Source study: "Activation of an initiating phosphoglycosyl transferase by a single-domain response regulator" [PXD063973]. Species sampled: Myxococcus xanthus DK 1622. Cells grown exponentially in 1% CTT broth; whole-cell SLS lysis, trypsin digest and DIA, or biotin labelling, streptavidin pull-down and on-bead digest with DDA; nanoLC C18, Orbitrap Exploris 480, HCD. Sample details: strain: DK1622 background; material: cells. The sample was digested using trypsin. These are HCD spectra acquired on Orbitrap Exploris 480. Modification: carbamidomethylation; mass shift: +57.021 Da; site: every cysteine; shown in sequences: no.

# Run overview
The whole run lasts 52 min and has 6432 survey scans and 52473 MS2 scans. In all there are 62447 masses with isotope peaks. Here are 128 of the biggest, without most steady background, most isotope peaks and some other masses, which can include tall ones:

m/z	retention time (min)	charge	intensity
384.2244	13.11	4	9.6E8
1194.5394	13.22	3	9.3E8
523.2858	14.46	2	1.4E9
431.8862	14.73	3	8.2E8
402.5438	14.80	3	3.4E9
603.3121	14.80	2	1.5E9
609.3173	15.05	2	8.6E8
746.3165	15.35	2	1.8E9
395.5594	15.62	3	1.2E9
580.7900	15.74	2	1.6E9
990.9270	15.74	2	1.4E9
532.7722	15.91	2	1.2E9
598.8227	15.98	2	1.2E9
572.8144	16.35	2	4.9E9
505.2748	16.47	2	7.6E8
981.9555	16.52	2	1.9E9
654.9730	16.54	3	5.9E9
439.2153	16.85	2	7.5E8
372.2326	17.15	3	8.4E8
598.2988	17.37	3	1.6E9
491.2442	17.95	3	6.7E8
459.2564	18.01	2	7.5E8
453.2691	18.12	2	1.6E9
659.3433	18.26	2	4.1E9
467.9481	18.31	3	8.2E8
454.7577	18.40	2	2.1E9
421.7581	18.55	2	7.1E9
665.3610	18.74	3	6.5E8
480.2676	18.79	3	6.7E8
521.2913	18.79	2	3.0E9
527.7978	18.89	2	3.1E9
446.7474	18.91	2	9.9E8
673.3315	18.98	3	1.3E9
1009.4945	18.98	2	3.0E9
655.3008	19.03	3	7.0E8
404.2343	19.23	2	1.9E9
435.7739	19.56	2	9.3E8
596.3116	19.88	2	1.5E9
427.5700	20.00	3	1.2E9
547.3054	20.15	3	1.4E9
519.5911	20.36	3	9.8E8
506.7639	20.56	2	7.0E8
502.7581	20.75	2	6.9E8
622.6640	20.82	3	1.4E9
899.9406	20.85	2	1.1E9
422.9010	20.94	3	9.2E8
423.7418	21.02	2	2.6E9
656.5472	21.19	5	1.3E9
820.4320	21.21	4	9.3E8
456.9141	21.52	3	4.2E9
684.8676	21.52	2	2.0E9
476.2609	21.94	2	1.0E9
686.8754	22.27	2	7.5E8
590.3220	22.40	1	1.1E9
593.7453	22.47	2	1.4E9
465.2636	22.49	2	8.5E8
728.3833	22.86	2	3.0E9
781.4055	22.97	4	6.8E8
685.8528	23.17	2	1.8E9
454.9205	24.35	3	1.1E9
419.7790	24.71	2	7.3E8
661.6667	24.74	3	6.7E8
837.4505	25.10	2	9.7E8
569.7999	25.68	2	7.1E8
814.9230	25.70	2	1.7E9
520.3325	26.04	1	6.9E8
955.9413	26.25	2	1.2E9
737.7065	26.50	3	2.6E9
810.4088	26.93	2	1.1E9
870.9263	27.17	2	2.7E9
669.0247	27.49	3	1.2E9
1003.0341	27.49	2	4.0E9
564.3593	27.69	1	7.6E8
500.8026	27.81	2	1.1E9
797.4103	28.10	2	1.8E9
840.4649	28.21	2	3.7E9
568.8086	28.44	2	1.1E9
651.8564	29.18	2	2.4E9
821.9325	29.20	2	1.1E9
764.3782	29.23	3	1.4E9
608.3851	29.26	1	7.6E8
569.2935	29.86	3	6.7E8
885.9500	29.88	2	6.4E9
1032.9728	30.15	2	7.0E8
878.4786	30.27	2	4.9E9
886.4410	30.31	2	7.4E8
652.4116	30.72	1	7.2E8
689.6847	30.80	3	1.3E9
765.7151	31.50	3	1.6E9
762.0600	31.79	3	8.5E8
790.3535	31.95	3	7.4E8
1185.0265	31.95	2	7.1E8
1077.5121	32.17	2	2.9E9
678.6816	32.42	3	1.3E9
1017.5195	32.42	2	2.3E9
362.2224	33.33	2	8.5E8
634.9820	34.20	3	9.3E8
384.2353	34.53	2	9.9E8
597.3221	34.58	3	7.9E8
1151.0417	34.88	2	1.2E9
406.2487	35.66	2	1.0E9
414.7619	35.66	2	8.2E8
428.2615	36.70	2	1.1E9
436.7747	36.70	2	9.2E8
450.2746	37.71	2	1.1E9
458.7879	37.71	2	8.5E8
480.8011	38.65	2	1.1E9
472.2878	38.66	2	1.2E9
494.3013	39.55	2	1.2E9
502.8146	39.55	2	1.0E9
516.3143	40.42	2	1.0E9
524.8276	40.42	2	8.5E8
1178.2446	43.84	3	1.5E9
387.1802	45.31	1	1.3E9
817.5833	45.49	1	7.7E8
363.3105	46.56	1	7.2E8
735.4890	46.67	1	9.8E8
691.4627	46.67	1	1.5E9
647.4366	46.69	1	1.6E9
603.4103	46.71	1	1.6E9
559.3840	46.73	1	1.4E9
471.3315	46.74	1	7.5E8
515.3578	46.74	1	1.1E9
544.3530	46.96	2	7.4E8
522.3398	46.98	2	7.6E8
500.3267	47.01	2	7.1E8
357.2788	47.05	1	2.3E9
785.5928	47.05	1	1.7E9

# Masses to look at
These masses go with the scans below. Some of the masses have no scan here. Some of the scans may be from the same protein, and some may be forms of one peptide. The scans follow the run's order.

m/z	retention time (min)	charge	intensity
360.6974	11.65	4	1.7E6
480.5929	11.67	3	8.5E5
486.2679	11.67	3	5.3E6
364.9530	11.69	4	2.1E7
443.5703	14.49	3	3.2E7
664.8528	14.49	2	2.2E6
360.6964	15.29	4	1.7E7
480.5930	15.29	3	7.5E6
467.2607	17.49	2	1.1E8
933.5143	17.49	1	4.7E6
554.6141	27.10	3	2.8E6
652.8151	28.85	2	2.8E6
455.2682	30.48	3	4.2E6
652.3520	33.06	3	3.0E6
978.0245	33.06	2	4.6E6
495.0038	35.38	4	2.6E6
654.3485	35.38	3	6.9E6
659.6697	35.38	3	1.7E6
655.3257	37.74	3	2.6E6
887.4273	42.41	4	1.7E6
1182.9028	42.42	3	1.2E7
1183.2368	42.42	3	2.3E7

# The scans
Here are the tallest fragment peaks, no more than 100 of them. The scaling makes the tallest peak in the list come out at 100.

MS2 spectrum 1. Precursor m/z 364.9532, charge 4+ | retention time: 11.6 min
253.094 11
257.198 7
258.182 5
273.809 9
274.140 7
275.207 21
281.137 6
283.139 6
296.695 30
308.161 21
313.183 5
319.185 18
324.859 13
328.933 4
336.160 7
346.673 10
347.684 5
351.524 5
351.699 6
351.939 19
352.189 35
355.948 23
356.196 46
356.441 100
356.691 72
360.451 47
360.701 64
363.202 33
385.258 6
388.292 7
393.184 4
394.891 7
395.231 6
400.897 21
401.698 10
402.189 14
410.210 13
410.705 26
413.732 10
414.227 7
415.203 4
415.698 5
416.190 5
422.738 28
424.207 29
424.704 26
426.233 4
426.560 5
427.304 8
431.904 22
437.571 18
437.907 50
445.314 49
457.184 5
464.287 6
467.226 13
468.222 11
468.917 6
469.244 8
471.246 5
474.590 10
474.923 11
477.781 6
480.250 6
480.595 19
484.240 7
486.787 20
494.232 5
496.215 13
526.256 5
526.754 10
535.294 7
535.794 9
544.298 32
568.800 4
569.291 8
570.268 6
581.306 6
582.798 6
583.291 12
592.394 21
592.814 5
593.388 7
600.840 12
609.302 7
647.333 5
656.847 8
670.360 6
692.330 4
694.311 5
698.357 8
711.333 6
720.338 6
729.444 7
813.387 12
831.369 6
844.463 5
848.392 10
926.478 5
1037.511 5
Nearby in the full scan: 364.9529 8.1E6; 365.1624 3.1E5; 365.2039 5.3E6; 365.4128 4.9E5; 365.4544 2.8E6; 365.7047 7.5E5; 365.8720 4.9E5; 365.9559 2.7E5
Possible identities:
1) QQLDKDHFGIKK	99%
Protein: Lon protease 2 (lon2, P36774)
Explained peaks: 253.094: int DH | 257.198: y(2)-H2O | 258.182: y(2)-NH3 | 275.207: y(2) | 296.695: y(5)++ | 324.859: y(8)+++ | 360.451: prec-H2O++++ | 360.701: prec-NH3++++ | 363.202: y(9)+++ | 388.292: y(3) | 400.897: y(10)+++ | 413.732: y(7)-H2O++ | 414.227: y(7)-NH3++ | 422.738: y(7)++ | 424.207: b(7)-H2O++ | 424.704: b(7)-NH3++ | 427.304: y(4)-H2O | 437.571: b(11)+++ | 445.314: y(4) | 457.184: int DHFG | 467.226: b(4)-H2O | 477.781: y(8)-H2O++ | 486.787: y(8)++ | 496.215: int DKDH | 526.256: b(9)-H2O++ | 535.294: y(9)-H2O++ | 535.794: y(9)-H2O++ 13C | 544.298: y(9)++ | 582.798: b(10)-H2O++ | 583.291: b(10)-NH3++ | 600.840: y(10)++ | 647.333: b(11)-NH3++ | 711.333: b(6)-NH3 | 729.444: y(6) | 844.463: y(7) | 848.392: b(7)-NH3

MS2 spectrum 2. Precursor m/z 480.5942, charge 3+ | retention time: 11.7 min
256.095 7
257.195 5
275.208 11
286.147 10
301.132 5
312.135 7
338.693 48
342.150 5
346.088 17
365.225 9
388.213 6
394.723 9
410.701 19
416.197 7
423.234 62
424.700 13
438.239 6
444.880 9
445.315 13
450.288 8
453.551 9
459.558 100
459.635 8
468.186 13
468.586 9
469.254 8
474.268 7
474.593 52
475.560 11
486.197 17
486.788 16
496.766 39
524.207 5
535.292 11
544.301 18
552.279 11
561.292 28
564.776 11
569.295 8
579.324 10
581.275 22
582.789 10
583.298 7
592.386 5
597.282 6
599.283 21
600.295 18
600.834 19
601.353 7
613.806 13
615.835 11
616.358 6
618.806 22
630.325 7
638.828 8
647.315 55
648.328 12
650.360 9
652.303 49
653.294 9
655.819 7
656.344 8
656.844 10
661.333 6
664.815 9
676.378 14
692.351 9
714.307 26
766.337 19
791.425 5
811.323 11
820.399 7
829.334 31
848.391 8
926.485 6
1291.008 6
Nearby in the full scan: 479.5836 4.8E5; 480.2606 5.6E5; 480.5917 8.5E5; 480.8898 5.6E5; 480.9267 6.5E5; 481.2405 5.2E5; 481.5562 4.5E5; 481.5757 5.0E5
Relative to scan 1, this peptide measures about 17.02 Da lighter. The peaks in common include that scan's y(2), y(4), y(8)++ and y(9)++.
Possible identities:
1) [-17.0265]-QQLDKDHFGIKK	99%
Protein: Lon protease 2 (lon2, P36774)
Explained peaks: 275.208: y(2) | 365.225: y(6)++ | 424.700: b(7)++ | 445.315: y(4) | 474.593: prec-H2O+++ | 486.788: y(8)++ | 535.292: y(9)-H2O++ | 544.301: y(9)++ | 592.386: y(5) | 638.828: b(11)-NH3++ | 820.399: a(7) | 848.391: b(7)

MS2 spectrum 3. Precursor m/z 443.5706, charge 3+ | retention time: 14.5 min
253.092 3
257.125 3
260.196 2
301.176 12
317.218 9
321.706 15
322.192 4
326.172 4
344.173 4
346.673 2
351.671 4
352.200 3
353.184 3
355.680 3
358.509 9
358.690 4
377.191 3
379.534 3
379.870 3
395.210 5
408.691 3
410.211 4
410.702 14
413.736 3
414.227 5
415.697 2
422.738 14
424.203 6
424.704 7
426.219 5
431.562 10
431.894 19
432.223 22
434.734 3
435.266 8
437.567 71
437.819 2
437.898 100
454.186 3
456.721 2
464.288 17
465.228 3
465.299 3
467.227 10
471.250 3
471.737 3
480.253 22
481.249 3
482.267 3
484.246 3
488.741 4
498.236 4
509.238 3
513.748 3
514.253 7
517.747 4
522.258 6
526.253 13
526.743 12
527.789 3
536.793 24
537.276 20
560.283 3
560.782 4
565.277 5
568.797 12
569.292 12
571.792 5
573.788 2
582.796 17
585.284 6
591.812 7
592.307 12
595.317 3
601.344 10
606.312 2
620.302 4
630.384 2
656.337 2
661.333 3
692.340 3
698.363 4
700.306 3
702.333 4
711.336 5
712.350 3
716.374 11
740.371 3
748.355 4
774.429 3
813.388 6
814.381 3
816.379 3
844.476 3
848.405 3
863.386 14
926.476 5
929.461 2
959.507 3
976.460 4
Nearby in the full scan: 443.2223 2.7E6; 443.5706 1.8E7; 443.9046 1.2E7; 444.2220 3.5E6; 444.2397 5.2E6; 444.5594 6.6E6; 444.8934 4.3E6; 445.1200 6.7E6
Against scan 1, this peptide measures about 128.09 Da lighter. Shifted by that mass, divided by the ion's charge: scan 1's y(3) to 260.196 (y(2) here), y(4) to 317.218 (y(3) here), y(6) to 601.344 (y(5) here), y(7) to 716.374 (y(6) here), y(7)++ to 358.690 (y(6)++ here).
Possible identities:
1) QQLDKDHFGIK	99%
Protein: Lon protease 2 (lon2, P36774)
Explained peaks: 253.092: int DH | 257.125: b(2) | 260.196: y(2) | 301.176: y(5)++ | 317.218: y(3) | 352.200: b(3)-H2O | 353.184: b(3)-NH3 | 355.680: b(6)-H2O++ | 358.690: y(6)++ | 413.736: y(7)-H2O++ | 414.227: y(7)-NH3++ | 422.738: y(7)++ | 424.203: b(7)-H2O++ | 424.704: b(7)-NH3++ | 437.567: prec-H2O+++ | 437.898: prec-NH3+++ | 464.288: y(4) | 467.227: b(4)-H2O | 471.250: y(8)-H2O++ | 471.737: y(8)-NH3++ | 480.253: y(8)++ | 498.236: b(8)-NH3++ | 526.253: b(9)-H2O++ | 526.743: b(9)-NH3++ | 527.789: y(9)-H2O++ | 536.793: y(9)++ | 582.796: b(10)-H2O++ | 591.812: y(10)-H2O++ | 592.307: y(10)-NH3++ | 595.317: b(5)-H2O | 601.344: y(5) | 698.363: y(6)-H2O | 711.336: b(6)-NH3 | 716.374: y(6) | 844.476: y(7)

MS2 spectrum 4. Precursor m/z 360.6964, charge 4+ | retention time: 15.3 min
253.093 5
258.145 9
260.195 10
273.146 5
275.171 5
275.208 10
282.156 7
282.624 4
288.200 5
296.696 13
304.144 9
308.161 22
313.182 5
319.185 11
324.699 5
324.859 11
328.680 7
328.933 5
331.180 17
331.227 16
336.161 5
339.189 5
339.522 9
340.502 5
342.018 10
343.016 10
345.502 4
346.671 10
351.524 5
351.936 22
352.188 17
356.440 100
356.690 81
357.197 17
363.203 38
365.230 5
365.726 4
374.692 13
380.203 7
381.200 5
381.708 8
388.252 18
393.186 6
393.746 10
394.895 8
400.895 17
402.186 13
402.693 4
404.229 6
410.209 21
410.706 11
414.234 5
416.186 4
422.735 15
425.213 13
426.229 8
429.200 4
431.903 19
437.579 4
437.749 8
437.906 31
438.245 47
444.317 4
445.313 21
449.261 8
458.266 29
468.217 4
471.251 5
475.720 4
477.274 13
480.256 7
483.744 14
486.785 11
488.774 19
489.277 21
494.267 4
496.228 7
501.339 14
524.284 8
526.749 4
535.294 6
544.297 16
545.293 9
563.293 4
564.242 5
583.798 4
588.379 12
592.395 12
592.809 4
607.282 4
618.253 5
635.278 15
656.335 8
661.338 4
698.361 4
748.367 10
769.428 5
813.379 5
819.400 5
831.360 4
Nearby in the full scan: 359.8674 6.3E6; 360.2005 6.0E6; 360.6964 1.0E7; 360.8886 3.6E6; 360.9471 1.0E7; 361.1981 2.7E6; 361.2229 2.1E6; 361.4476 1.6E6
The same neutral mass as scan 2, in a different charge state, but 4 min later. The peaks in common include scan 2's y(2), y(4), y(6)++, y(8)++ and y(9)++.
Possible identities:
1) [-17.0265]-QQLDKDHFGIKK	99%
Protein: Lon protease 2 (lon2, P36774)
Explained peaks: 275.208: y(2) | 282.156: y(7)+++ | 296.696: y(5)++ | 324.859: y(8)+++ | 336.161: b(3)-NH3 | 356.440: prec-NH3++++ | 356.690: prec-NH3++++ 13C | 363.203: y(9)+++ | 365.230: y(6)++ | 400.895: y(10)+++ | 416.186: b(7)-NH3++ | 422.735: y(7)++ | 445.313: y(4) | 468.217: b(4) | 486.785: y(8)++ | 526.749: b(9)++ | 535.294: y(9)-H2O++ | 544.297: y(9)++ | 831.360: b(7)-NH3

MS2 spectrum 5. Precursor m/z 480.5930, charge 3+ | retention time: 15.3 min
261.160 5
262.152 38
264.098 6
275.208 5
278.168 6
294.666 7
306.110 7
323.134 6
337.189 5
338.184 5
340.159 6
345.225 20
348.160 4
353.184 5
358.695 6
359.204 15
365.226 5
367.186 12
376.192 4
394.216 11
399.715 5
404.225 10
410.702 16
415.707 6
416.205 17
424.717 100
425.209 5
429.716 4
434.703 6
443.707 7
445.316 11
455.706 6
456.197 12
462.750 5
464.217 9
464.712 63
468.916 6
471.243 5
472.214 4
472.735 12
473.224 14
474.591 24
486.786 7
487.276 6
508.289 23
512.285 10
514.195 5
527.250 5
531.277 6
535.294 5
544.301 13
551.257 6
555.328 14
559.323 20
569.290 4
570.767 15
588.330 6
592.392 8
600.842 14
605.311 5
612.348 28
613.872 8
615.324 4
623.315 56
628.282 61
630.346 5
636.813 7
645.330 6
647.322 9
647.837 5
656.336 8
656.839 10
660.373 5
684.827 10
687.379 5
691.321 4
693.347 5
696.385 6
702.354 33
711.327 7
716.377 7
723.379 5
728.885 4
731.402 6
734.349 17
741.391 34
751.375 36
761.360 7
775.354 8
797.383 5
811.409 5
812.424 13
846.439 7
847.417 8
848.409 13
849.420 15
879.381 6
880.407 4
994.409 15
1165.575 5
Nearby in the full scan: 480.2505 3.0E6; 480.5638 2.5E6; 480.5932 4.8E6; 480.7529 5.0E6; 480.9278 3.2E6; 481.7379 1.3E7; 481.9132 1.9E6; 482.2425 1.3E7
The same neutral mass as scan 4, in a different charge state and at about the same time. Recurring here: scan 4's y(2), y(4), y(6)++, y(8)++ and y(9)++.
Possible identities:
1) [-17.0265]-QQLDKDHFGIKK	90%
Protein: Lon protease 2 (lon2, P36774)
Explained peaks: 275.208: y(2) | 353.184: b(3) | 365.226: y(6)++ | 445.316: y(4) | 474.591: prec-H2O+++ | 486.786: y(8)++ | 535.294: y(9)-H2O++ | 544.301: y(9)++ | 592.392: y(5) | 600.842: y(10)++ | 711.327: b(6) | 1165.575: b(10)

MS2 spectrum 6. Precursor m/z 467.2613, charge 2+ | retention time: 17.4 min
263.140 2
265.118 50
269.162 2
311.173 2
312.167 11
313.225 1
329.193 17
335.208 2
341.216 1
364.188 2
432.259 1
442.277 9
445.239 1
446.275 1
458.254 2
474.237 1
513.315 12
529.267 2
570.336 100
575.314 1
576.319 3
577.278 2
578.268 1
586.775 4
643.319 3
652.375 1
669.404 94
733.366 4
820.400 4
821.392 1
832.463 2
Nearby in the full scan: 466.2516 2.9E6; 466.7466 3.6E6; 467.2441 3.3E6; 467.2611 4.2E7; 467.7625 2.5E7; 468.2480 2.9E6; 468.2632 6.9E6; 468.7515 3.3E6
Possible identities:
1) TYVGALPGR	99%
Protein: Lon protease 2 (lon2, P36774)
Explained peaks: 263.140: int YV | 265.118: b(2) | 312.167: y(3)-NH3 | 329.193: y(3) | 335.208: y(7)++ | 341.216: int VGAL | 364.188: b(3) | 442.277: y(4) | 458.254: prec-H2O++ | 474.237: b(5)-H2O | 513.315: y(5) | 570.336: y(6) | 652.375: y(7)-NH3 | 669.404: y(7) | 832.463: y(8)

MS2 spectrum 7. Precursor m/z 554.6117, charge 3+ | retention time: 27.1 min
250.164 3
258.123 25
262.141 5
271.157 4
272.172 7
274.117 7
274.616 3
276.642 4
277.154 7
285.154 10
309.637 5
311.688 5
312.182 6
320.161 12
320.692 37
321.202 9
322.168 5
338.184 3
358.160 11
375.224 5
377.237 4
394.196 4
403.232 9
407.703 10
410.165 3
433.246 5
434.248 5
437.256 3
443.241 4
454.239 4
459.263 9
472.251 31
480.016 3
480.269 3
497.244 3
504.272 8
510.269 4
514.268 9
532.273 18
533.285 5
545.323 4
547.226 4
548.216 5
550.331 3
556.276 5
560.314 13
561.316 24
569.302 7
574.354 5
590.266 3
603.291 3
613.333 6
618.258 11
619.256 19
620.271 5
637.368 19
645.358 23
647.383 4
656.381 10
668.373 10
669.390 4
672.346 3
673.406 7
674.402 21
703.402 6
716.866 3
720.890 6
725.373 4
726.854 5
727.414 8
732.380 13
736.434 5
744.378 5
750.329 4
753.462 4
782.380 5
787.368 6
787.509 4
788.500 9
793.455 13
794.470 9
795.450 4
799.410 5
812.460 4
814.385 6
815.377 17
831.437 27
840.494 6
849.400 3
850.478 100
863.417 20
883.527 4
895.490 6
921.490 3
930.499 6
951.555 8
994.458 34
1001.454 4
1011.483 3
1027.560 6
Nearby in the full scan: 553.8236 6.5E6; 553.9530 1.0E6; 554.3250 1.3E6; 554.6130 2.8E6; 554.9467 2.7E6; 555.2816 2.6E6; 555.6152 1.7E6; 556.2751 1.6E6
Possible identities:
1) AGTKNPVMMLDEIDK	99%
Protein: Lon protease 2 (lon2, P36774)
Explained peaks: 262.141: y(2) | 276.642: b(6)-NH3++ | 285.154: b(6)++ | 375.224: y(3) | 454.239: b(5)-H2O | 472.251: b(5) | 504.272: y(4) | 569.302: b(6) | 668.373: b(7) | 716.866: y(12)++ | 732.380: y(6) | 782.380: b(8)-NH3 | 799.410: b(8) | 863.417: y(7) | 994.458: y(8)

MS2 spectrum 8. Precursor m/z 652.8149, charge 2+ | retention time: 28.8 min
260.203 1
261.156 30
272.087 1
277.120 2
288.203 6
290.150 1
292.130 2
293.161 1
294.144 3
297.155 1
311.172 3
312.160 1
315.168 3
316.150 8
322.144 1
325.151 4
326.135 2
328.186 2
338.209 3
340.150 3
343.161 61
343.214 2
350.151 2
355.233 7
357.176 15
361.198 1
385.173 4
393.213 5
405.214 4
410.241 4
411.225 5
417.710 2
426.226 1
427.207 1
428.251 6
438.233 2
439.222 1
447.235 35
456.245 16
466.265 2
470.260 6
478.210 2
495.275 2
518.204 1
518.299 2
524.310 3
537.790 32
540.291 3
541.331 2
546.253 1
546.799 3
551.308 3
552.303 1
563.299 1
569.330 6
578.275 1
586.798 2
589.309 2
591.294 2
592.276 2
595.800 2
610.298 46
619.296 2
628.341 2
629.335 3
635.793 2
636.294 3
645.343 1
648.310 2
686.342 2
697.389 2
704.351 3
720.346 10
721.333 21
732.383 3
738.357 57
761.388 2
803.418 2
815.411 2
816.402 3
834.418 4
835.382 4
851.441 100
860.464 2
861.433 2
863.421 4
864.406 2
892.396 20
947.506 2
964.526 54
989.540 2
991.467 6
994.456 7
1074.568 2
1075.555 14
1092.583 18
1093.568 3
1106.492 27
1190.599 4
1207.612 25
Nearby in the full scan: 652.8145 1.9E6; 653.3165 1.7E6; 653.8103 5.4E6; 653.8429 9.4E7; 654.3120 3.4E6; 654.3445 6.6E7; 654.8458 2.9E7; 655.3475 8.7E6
Compared with scan 7, this peptide measures about 357.20 Da lighter. Shared peaks include scan 7's y(6), y(7) and y(8). Shifted by that mass: that scan's b(7) to 311.172 (b(3) here).
Possible identities:
1) NPVMMLDEIDK	90%
Protein: Lon protease 2 (lon2, P36774)
Explained peaks: 293.161: b(3)-H2O | 294.144: b(3)-NH3 | 311.172: b(3) | 586.798: y(10)-H2O++ | 595.800: y(10)++ | 619.296: y(5) | 686.342: b(6) | 732.383: y(6) | 863.421: y(7) | 994.456: y(8) | 1190.599: y(10)
Probably co-isolated: TVDVGMDWDLR/2 at m/z 653.81, with 288.203: y(2) | 316.150: b(3) | 589.309: y(4) | 835.382: y(6) | 991.467: y(8)

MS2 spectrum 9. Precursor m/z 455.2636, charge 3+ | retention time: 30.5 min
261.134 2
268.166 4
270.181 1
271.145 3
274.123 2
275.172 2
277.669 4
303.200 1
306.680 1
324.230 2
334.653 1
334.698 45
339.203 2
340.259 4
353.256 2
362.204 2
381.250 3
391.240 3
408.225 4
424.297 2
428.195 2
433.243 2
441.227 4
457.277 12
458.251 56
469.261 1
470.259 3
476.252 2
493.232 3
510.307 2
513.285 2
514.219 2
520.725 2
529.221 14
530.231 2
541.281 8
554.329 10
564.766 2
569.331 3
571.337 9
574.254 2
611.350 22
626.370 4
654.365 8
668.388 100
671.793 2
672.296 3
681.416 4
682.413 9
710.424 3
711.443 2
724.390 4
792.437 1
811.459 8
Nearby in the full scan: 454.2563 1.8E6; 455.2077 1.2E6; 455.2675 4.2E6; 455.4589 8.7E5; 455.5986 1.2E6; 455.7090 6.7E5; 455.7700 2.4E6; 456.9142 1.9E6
Possible identities:
1) GPILCLVGPPGVGK	99%
Protein: Lon protease 2 (lon2, P36774)
Explained peaks: 268.166: b(3) | 277.669: y(6)++ | 303.200: y(3) | 353.256: a(4) | 381.250: b(4) | 457.277: y(5) | 513.285: a(5) | 541.281: b(5) | 554.329: y(6) | 611.350: y(7) | 626.370: a(6) | 654.365: b(6) | 710.424: y(8) | 792.437: b(8)-H2O

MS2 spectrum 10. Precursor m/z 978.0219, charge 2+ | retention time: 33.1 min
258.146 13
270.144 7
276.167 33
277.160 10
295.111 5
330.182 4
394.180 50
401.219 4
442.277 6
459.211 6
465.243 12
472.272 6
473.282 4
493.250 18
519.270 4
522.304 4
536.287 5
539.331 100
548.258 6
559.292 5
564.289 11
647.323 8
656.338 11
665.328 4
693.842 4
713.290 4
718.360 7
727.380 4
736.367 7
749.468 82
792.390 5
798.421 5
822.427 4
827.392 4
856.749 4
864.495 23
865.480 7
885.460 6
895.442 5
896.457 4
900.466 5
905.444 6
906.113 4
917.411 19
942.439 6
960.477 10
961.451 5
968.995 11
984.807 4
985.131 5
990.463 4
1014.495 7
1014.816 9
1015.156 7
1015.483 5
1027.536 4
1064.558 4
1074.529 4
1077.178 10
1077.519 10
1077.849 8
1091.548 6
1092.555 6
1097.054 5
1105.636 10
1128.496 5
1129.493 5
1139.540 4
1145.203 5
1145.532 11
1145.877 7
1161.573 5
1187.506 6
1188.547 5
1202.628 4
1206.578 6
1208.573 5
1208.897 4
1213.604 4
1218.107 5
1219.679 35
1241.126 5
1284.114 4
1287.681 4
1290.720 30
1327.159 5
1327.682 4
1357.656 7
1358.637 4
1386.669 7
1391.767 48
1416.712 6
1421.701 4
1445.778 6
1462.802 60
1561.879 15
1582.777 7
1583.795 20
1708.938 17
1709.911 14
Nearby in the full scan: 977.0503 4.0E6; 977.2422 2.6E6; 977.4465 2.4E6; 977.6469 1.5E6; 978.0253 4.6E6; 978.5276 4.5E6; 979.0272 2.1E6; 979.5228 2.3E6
Possible identities:
1) VM[+15.9949]FVATANQLDPIPGPLR	99%
Protein: Lon protease 2 (lon2, P36774)
Explained peaks: 295.111: int M[+15.9949]F | 330.182: b(3)-CH4SO | 394.180: b(3) | 442.277: y(4) | 493.250: b(4) | 522.304: y(5)-NH3 | 536.287: a(5) | 539.331: y(5) | 564.289: b(5) | 647.323: b(6)-H2O | 665.328: b(6) | 718.360: b(7)-H2O | 736.367: b(7) | 749.468: y(7) | 864.495: y(8) | 961.451: b(9)-NH3 | 1074.529: b(10)-NH3 | 1091.548: b(10) | 1092.555: b(10) 13C | 1105.636: y(10) | 1206.578: b(11) | 1219.679: y(11) | 1290.720: y(12) | 1391.767: y(13) | 1416.712: b(13) | 1445.778: y(14)-NH3 | 1462.802: y(14) | 1561.879: y(15) | 1708.938: y(16)

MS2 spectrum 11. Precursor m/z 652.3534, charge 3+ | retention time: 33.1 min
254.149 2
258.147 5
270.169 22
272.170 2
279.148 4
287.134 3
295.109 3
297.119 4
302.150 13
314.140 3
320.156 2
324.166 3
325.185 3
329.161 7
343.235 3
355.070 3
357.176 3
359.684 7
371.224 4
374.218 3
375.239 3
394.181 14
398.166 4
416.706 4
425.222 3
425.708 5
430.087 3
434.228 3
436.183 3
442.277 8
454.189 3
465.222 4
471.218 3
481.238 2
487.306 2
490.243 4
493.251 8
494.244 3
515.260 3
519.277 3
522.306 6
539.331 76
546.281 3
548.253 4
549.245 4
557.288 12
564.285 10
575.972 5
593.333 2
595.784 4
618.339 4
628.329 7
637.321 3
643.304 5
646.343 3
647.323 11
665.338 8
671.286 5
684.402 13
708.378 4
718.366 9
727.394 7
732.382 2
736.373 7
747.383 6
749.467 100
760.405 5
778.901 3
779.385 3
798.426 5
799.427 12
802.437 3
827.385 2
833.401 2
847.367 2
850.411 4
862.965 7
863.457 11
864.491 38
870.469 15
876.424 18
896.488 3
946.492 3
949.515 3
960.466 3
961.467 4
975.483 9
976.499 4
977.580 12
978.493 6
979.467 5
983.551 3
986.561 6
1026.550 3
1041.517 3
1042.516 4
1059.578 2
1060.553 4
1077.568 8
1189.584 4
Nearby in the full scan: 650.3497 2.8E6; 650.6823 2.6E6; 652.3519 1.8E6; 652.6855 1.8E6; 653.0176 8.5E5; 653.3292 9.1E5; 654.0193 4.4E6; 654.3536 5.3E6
The same neutral mass as scan 10, at another charge and at about the same time. Recurring here: that scan's b(4), b(5), b(6), b(7), y(4), y(5), y(7) and y(8).
Possible identities:
1) VM[+15.9949]FVATANQLDPIPGPLR	99%
Protein: Lon protease 2 (lon2, P36774)
Explained peaks: 270.169: y(5)++ | 287.134: int TAN | 295.109: int M[+15.9949]F | 357.176: int QLD | 375.239: y(7)++ | 394.181: b(3) | 442.277: y(4) | 471.218: int NQLD | 493.251: b(4) | 522.306: y(5)-NH3 | 539.331: y(5) | 546.281: b(5)-H2O | 564.285: b(5) | 646.343: prec-H2O+++ | 647.323: b(6)-H2O | 665.338: b(6) | 708.378: a(7) | 718.366: b(7)-H2O | 736.373: b(7) | 749.467: y(7) | 833.401: b(8)-NH3 | 850.411: b(8) | 864.491: y(8) | 960.466: b(9)-H2O | 961.467: b(9)-H2O 13C | 977.580: y(9)

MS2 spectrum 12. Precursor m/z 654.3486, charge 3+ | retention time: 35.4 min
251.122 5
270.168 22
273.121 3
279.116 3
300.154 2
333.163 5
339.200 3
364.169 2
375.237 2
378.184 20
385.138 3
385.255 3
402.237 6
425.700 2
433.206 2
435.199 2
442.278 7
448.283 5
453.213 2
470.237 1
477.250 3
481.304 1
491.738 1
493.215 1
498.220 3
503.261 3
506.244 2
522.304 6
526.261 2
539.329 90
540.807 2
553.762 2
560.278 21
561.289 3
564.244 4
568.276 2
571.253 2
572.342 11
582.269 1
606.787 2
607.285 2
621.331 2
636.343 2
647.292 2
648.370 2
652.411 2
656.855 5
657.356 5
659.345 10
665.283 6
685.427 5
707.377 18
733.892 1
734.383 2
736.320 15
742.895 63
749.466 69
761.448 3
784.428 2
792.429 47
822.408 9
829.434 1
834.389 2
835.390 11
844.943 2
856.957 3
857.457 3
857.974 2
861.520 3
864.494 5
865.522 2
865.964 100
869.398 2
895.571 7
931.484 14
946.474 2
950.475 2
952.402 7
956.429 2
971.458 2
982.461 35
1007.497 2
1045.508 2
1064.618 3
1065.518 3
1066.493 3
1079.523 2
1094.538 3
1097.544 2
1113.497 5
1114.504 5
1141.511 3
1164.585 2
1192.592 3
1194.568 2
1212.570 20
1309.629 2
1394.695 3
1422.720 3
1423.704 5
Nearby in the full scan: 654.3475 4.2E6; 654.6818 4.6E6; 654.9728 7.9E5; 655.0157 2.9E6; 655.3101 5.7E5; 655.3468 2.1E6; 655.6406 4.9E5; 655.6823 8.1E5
Possible identities: not identified

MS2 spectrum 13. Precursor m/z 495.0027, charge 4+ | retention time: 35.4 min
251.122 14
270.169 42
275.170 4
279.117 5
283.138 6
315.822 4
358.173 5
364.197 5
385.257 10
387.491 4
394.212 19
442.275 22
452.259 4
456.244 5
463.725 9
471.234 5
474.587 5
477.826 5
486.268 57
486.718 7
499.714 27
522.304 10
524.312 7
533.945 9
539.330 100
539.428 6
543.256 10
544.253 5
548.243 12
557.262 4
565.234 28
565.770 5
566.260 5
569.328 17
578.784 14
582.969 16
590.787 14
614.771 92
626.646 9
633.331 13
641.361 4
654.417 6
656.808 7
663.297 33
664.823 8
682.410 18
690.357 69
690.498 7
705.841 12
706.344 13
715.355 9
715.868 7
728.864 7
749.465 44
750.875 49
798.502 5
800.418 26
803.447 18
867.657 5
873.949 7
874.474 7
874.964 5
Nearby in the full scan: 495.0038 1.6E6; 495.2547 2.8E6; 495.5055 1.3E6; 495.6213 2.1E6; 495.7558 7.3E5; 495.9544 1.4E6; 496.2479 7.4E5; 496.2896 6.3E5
Against scan 11, this peptide measures about 21.94 Da heavier. The peaks in common include that scan's y(4), y(5), y(5)++ and y(7).
Possible identities:
1) VMFVATANQLDPIPGPLR and a calcium ion in place of two protons (+37.947 Da), position not fixed by the fragments	90%
Protein: Lon protease 2 (lon2, P36774)
Explained peaks: 270.169: y(5)++ | 358.173: int ATAN | 385.257: y(3) | 442.275: y(4) | 522.304: y(5)-NH3 | 539.330: y(5) | 664.823: y(12)++ | 706.344: y(13)-H2O++ | 715.355: y(13)++ | 749.465: y(7) | 750.875: y(14)++ | 800.418: y(15)++ | 873.949: y(16)++

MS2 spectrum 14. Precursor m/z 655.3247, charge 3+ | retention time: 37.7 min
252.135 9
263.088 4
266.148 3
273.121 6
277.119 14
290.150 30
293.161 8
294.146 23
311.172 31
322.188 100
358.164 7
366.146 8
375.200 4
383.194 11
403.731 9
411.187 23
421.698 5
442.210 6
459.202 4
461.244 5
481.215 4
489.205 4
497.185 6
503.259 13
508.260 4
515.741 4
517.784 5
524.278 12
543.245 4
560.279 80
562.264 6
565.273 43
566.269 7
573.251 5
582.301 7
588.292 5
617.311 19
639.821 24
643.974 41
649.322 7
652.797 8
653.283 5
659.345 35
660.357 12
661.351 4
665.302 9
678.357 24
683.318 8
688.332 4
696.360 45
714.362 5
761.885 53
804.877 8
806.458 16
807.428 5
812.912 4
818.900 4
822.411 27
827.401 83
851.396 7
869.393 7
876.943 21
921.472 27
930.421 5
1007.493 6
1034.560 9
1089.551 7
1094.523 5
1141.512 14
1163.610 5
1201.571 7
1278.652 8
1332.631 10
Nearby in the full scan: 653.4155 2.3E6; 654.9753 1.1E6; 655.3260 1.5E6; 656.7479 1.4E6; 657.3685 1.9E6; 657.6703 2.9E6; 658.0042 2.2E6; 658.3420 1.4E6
Possible identities:
1) NPVMMLDEIDKLGADFR	99%
Protein: Lon protease 2 (lon2, P36774)
Explained peaks: 263.088: int MM | 293.161: b(3)-H2O | 294.146: b(3)-NH3 | 311.172: b(3) | 322.188: y(2) | 358.164: int LDE | 403.731: y(7)++ | 442.210: b(4) | 461.244: y(8)++ | 489.205: int MLDE | 508.260: y(4) | 517.784: y(9)++ | 565.273: y(5) | 573.251: b(5) | 582.301: y(10)++ | 617.311: y(16)+++ | 639.821: y(11)++ | 649.322: prec-H2O+++ | 660.357: y(6)-H2O | 678.357: y(6) | 696.360: y(12)++ | 761.885: y(13)++ | 806.458: y(7) | 818.900: y(14)-NH3++ | 827.401: y(14)++ | 876.943: y(15)++ | 921.472: y(8) | 930.421: b(8) | 1034.560: y(9) | 1141.512: b(10)-NH3 | 1163.610: y(10) | 1278.652: y(11)
Probably co-isolated: NAHSATTWSGQYVGGAEAR/3 at m/z 654.97, with 375.200: y(3) | 481.215: b(5) | 503.259: y(5) | 560.279: y(6) | 659.345: y(7) | 822.411: y(8) | 869.393: b(8) | 1007.493: y(10) | 1094.523: y(11)

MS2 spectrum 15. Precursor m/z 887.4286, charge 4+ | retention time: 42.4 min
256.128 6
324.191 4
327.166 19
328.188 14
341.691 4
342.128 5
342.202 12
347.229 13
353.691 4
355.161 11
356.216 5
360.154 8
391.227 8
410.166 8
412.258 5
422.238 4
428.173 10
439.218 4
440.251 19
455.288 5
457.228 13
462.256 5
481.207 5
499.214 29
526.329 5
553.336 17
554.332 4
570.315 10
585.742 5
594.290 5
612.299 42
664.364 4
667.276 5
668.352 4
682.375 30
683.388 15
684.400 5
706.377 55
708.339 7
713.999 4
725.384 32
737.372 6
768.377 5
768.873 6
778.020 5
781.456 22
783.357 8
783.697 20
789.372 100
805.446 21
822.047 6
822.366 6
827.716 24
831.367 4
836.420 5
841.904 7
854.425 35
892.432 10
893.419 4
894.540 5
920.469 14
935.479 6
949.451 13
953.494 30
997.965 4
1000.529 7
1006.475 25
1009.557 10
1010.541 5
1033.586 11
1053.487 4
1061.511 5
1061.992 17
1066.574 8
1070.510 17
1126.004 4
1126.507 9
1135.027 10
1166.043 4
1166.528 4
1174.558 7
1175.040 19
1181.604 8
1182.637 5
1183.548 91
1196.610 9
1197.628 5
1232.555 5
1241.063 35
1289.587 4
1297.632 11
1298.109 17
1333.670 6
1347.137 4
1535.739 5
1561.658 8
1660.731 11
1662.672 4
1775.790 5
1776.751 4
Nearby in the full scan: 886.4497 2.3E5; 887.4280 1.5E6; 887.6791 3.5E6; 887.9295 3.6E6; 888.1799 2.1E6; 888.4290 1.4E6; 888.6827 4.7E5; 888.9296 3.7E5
Possible identities:
1) GDPSAALLEVLDPEQNNTFSDHYLDVPFDLSK	99%
Protein: Lon protease 2 (lon2, P36774)
Explained peaks: 256.128: int PSA | 324.191: int LEV-H2O | 327.166: int PSAA | 328.188: int VLD | 342.128: int DPE | 342.202: int LEV | 347.229: y(3) | 353.691: y(6)++ | 355.161: int PEQ | 356.216: int LLE | 360.154: int PFD | 410.166: b(5)-H2O | 428.173: b(5) | 440.251: int PSAAL | 455.288: int LLEV | 457.228: int EVLD | 462.256: y(4) | 481.207: b(6)-H2O | 499.214: b(6) | 553.336: int PSAALL | 594.290: b(7)-H2O | 612.299: b(7) | 706.377: y(6) | 713.999: y(18)+++ | 725.384: b(8) | 768.377: y(13)++ | 768.873: y(13)++ 13C | 789.372: y(20)+++ | 805.446: y(7) | 827.716: y(21)+++ | 836.420: b(9)-H2O | 841.904: y(14)++ | 854.425: b(9) | 892.432: y(15)++ | 920.469: y(8) | 935.479: b(10)-H2O | 949.451: y(16)++ | 953.494: b(10) | 997.965: y(17)-NH3++ | 1006.475: y(17)++ | 1061.992: y(18)-NH3++ | 1066.574: b(11) | 1070.510: y(18)++ | 1126.004: y(19)-H2O++ | 1126.507: y(19)-NH3++ | 1135.027: y(19)++ | 1174.558: y(20)-H2O++ | 1175.040: y(20)-NH3++ | 1181.604: b(12) | 1183.548: y(20)++ | 1196.610: y(10) | 1232.555: y(21)-NH3++ | 1241.063: y(21)++ | 1333.670: y(11) | 1347.137: y(23)++ | 1535.739: b(15)

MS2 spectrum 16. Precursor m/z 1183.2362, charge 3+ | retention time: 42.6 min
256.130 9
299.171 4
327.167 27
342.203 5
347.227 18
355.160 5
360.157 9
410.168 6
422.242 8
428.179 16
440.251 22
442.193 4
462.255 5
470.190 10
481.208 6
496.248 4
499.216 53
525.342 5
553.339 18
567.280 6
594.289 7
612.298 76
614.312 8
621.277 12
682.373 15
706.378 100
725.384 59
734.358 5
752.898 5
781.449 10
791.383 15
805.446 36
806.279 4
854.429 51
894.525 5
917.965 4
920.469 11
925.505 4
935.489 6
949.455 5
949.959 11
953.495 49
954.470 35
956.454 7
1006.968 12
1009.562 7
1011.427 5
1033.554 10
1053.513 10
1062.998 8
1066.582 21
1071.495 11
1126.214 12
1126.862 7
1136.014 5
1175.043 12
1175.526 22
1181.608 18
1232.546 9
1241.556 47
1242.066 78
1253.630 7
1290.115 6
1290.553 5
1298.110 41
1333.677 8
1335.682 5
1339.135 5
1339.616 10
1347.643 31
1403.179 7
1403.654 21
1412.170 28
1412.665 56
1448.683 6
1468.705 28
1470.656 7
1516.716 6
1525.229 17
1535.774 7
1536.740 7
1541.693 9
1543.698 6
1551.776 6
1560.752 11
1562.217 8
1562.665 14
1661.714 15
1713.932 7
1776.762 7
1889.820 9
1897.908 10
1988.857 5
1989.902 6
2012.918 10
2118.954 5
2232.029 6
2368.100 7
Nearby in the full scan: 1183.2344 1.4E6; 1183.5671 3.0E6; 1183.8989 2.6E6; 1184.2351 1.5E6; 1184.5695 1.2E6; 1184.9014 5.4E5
Compared with scan 15, this peptide measures about 1.00 Da heavier. The peaks in common include that scan's b(12), y(3), y(4), y(6), y(7), y(8), y(11) and y(16)++. Moved by the same mass, divided by the ion's charge: scan 15's y(17)++ to 1006.968, y(21)++ to 1241.556, y(23)++ to 1347.643.
Possible identities:
1) GDPSAALLEVLDPEQN[+0.9840]NTFSDHYLDVPFDLSK	90%
2) GDPSAALLEVLDPEQNN[+0.9840]TFSDHYLDVPFDLSK	5%
Too few site-determining ions to place the modification firmly.
Protein: Lon protease 2 (lon2, P36774)
Explained peaks, assuming the first: 256.130: int PSA | 327.167: int PSAA | 342.203: int LEV | 347.227: y(3) | 355.160: int PEQ | 360.157: int PFD | 410.168: b(5)-H2O | 428.179: b(5) | 440.251: int PSAAL | 462.255: y(4) | 470.190: int DPEQ | 481.208: b(6)-H2O | 499.216: b(6) | 553.339: int PSAALL | 594.289: b(7)-H2O | 612.298: b(7) | 706.378: y(6) | 725.384: b(8) | 805.446: y(7) | 854.429: b(9) | 920.469: y(8) | 925.505: a(10) | 935.489: b(10)-H2O | 949.455: y(16)++ | 953.495: b(10) | 1006.968: y(17)++ | 1033.554: y(9) | 1066.582: b(11) | 1175.043: y(20)-H2O++ | 1175.526: y(20)-NH3++ | 1181.608: b(12) | 1232.546: y(21)-H2O++ | 1241.556: y(21)++ | 1242.066: y(21)++ 13C | 1298.110: y(22)++ | 1333.677: y(11) | 1339.135: y(23)-NH3++ | 1347.643: y(23)++ | 1403.654: y(24)-NH3++ | 1412.170: y(24)++ | 1412.665: b(26)-H2O++ | 1448.683: y(12) | 1468.705: y(25)++ | 1516.716: y(26)-NH3++ | 1525.229: y(26)++ | 1535.774: b(15) | 1543.698: b(28)++ | 1551.776: y(27)-H2O++ | 1560.752: y(27)++ | 1897.908: y(16) | 2012.918: b(19)

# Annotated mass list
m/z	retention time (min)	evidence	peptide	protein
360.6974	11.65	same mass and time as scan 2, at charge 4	[-17.0265]-QQLDKDHFGIKK	lon2
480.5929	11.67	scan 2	[-17.0265]-QQLDKDHFGIKK	lon2
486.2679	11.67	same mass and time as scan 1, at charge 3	QQLDKDHFGIKK	lon2
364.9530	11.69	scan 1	QQLDKDHFGIKK	lon2
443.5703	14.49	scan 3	QQLDKDHFGIK	lon2
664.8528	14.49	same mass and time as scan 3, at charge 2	QQLDKDHFGIK	lon2
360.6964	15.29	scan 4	[-17.0265]-QQLDKDHFGIKK	lon2
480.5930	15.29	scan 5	[-17.0265]-QQLDKDHFGIKK	lon2
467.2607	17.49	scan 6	TYVGALPGR	lon2
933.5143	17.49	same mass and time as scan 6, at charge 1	TYVGALPGR	lon2
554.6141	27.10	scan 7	AGTKNPVMMLDEIDK	lon2
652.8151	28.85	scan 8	NPVMMLDEIDK	lon2
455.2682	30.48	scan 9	GPILCLVGPPGVGK	lon2
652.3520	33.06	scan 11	VM[+15.9949]FVATANQLDPIPGPLR	lon2
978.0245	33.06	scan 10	VM[+15.9949]FVATANQLDPIPGPLR	lon2
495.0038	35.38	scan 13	VMFVATANQLDPIPGPLR with a calcium ion in place of two protons (+37.947 Da); the site is not settled	lon2
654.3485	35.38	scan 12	unassigned	-
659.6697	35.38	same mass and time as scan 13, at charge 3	VMFVATANQLDPIPGPLR and a calcium ion in place of two protons (+37.947 Da), position not fixed by the fragments	lon2
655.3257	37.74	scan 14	NPVMMLDEIDKLGADFR	lon2
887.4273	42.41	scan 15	GDPSAALLEVLDPEQNNTFSDHYLDVPFDLSK	lon2
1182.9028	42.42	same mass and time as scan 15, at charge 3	GDPSAALLEVLDPEQNNTFSDHYLDVPFDLSK	lon2
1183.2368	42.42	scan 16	GDPSAALLEVLDPEQN[+0.9840]NTFSDHYLDVPFDLSK (site uncertain)	lon2

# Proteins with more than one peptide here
- Scans 1, 2, 3, 4, 5, 6, 7, 8, 9, 10, 11, 13, 14, 15 and 16: 9 peptides of Lon protease 2 (lon2, P36774). These scans cover residues 341-352, 372-385, 420-428 and 436-506 of its 827 residues.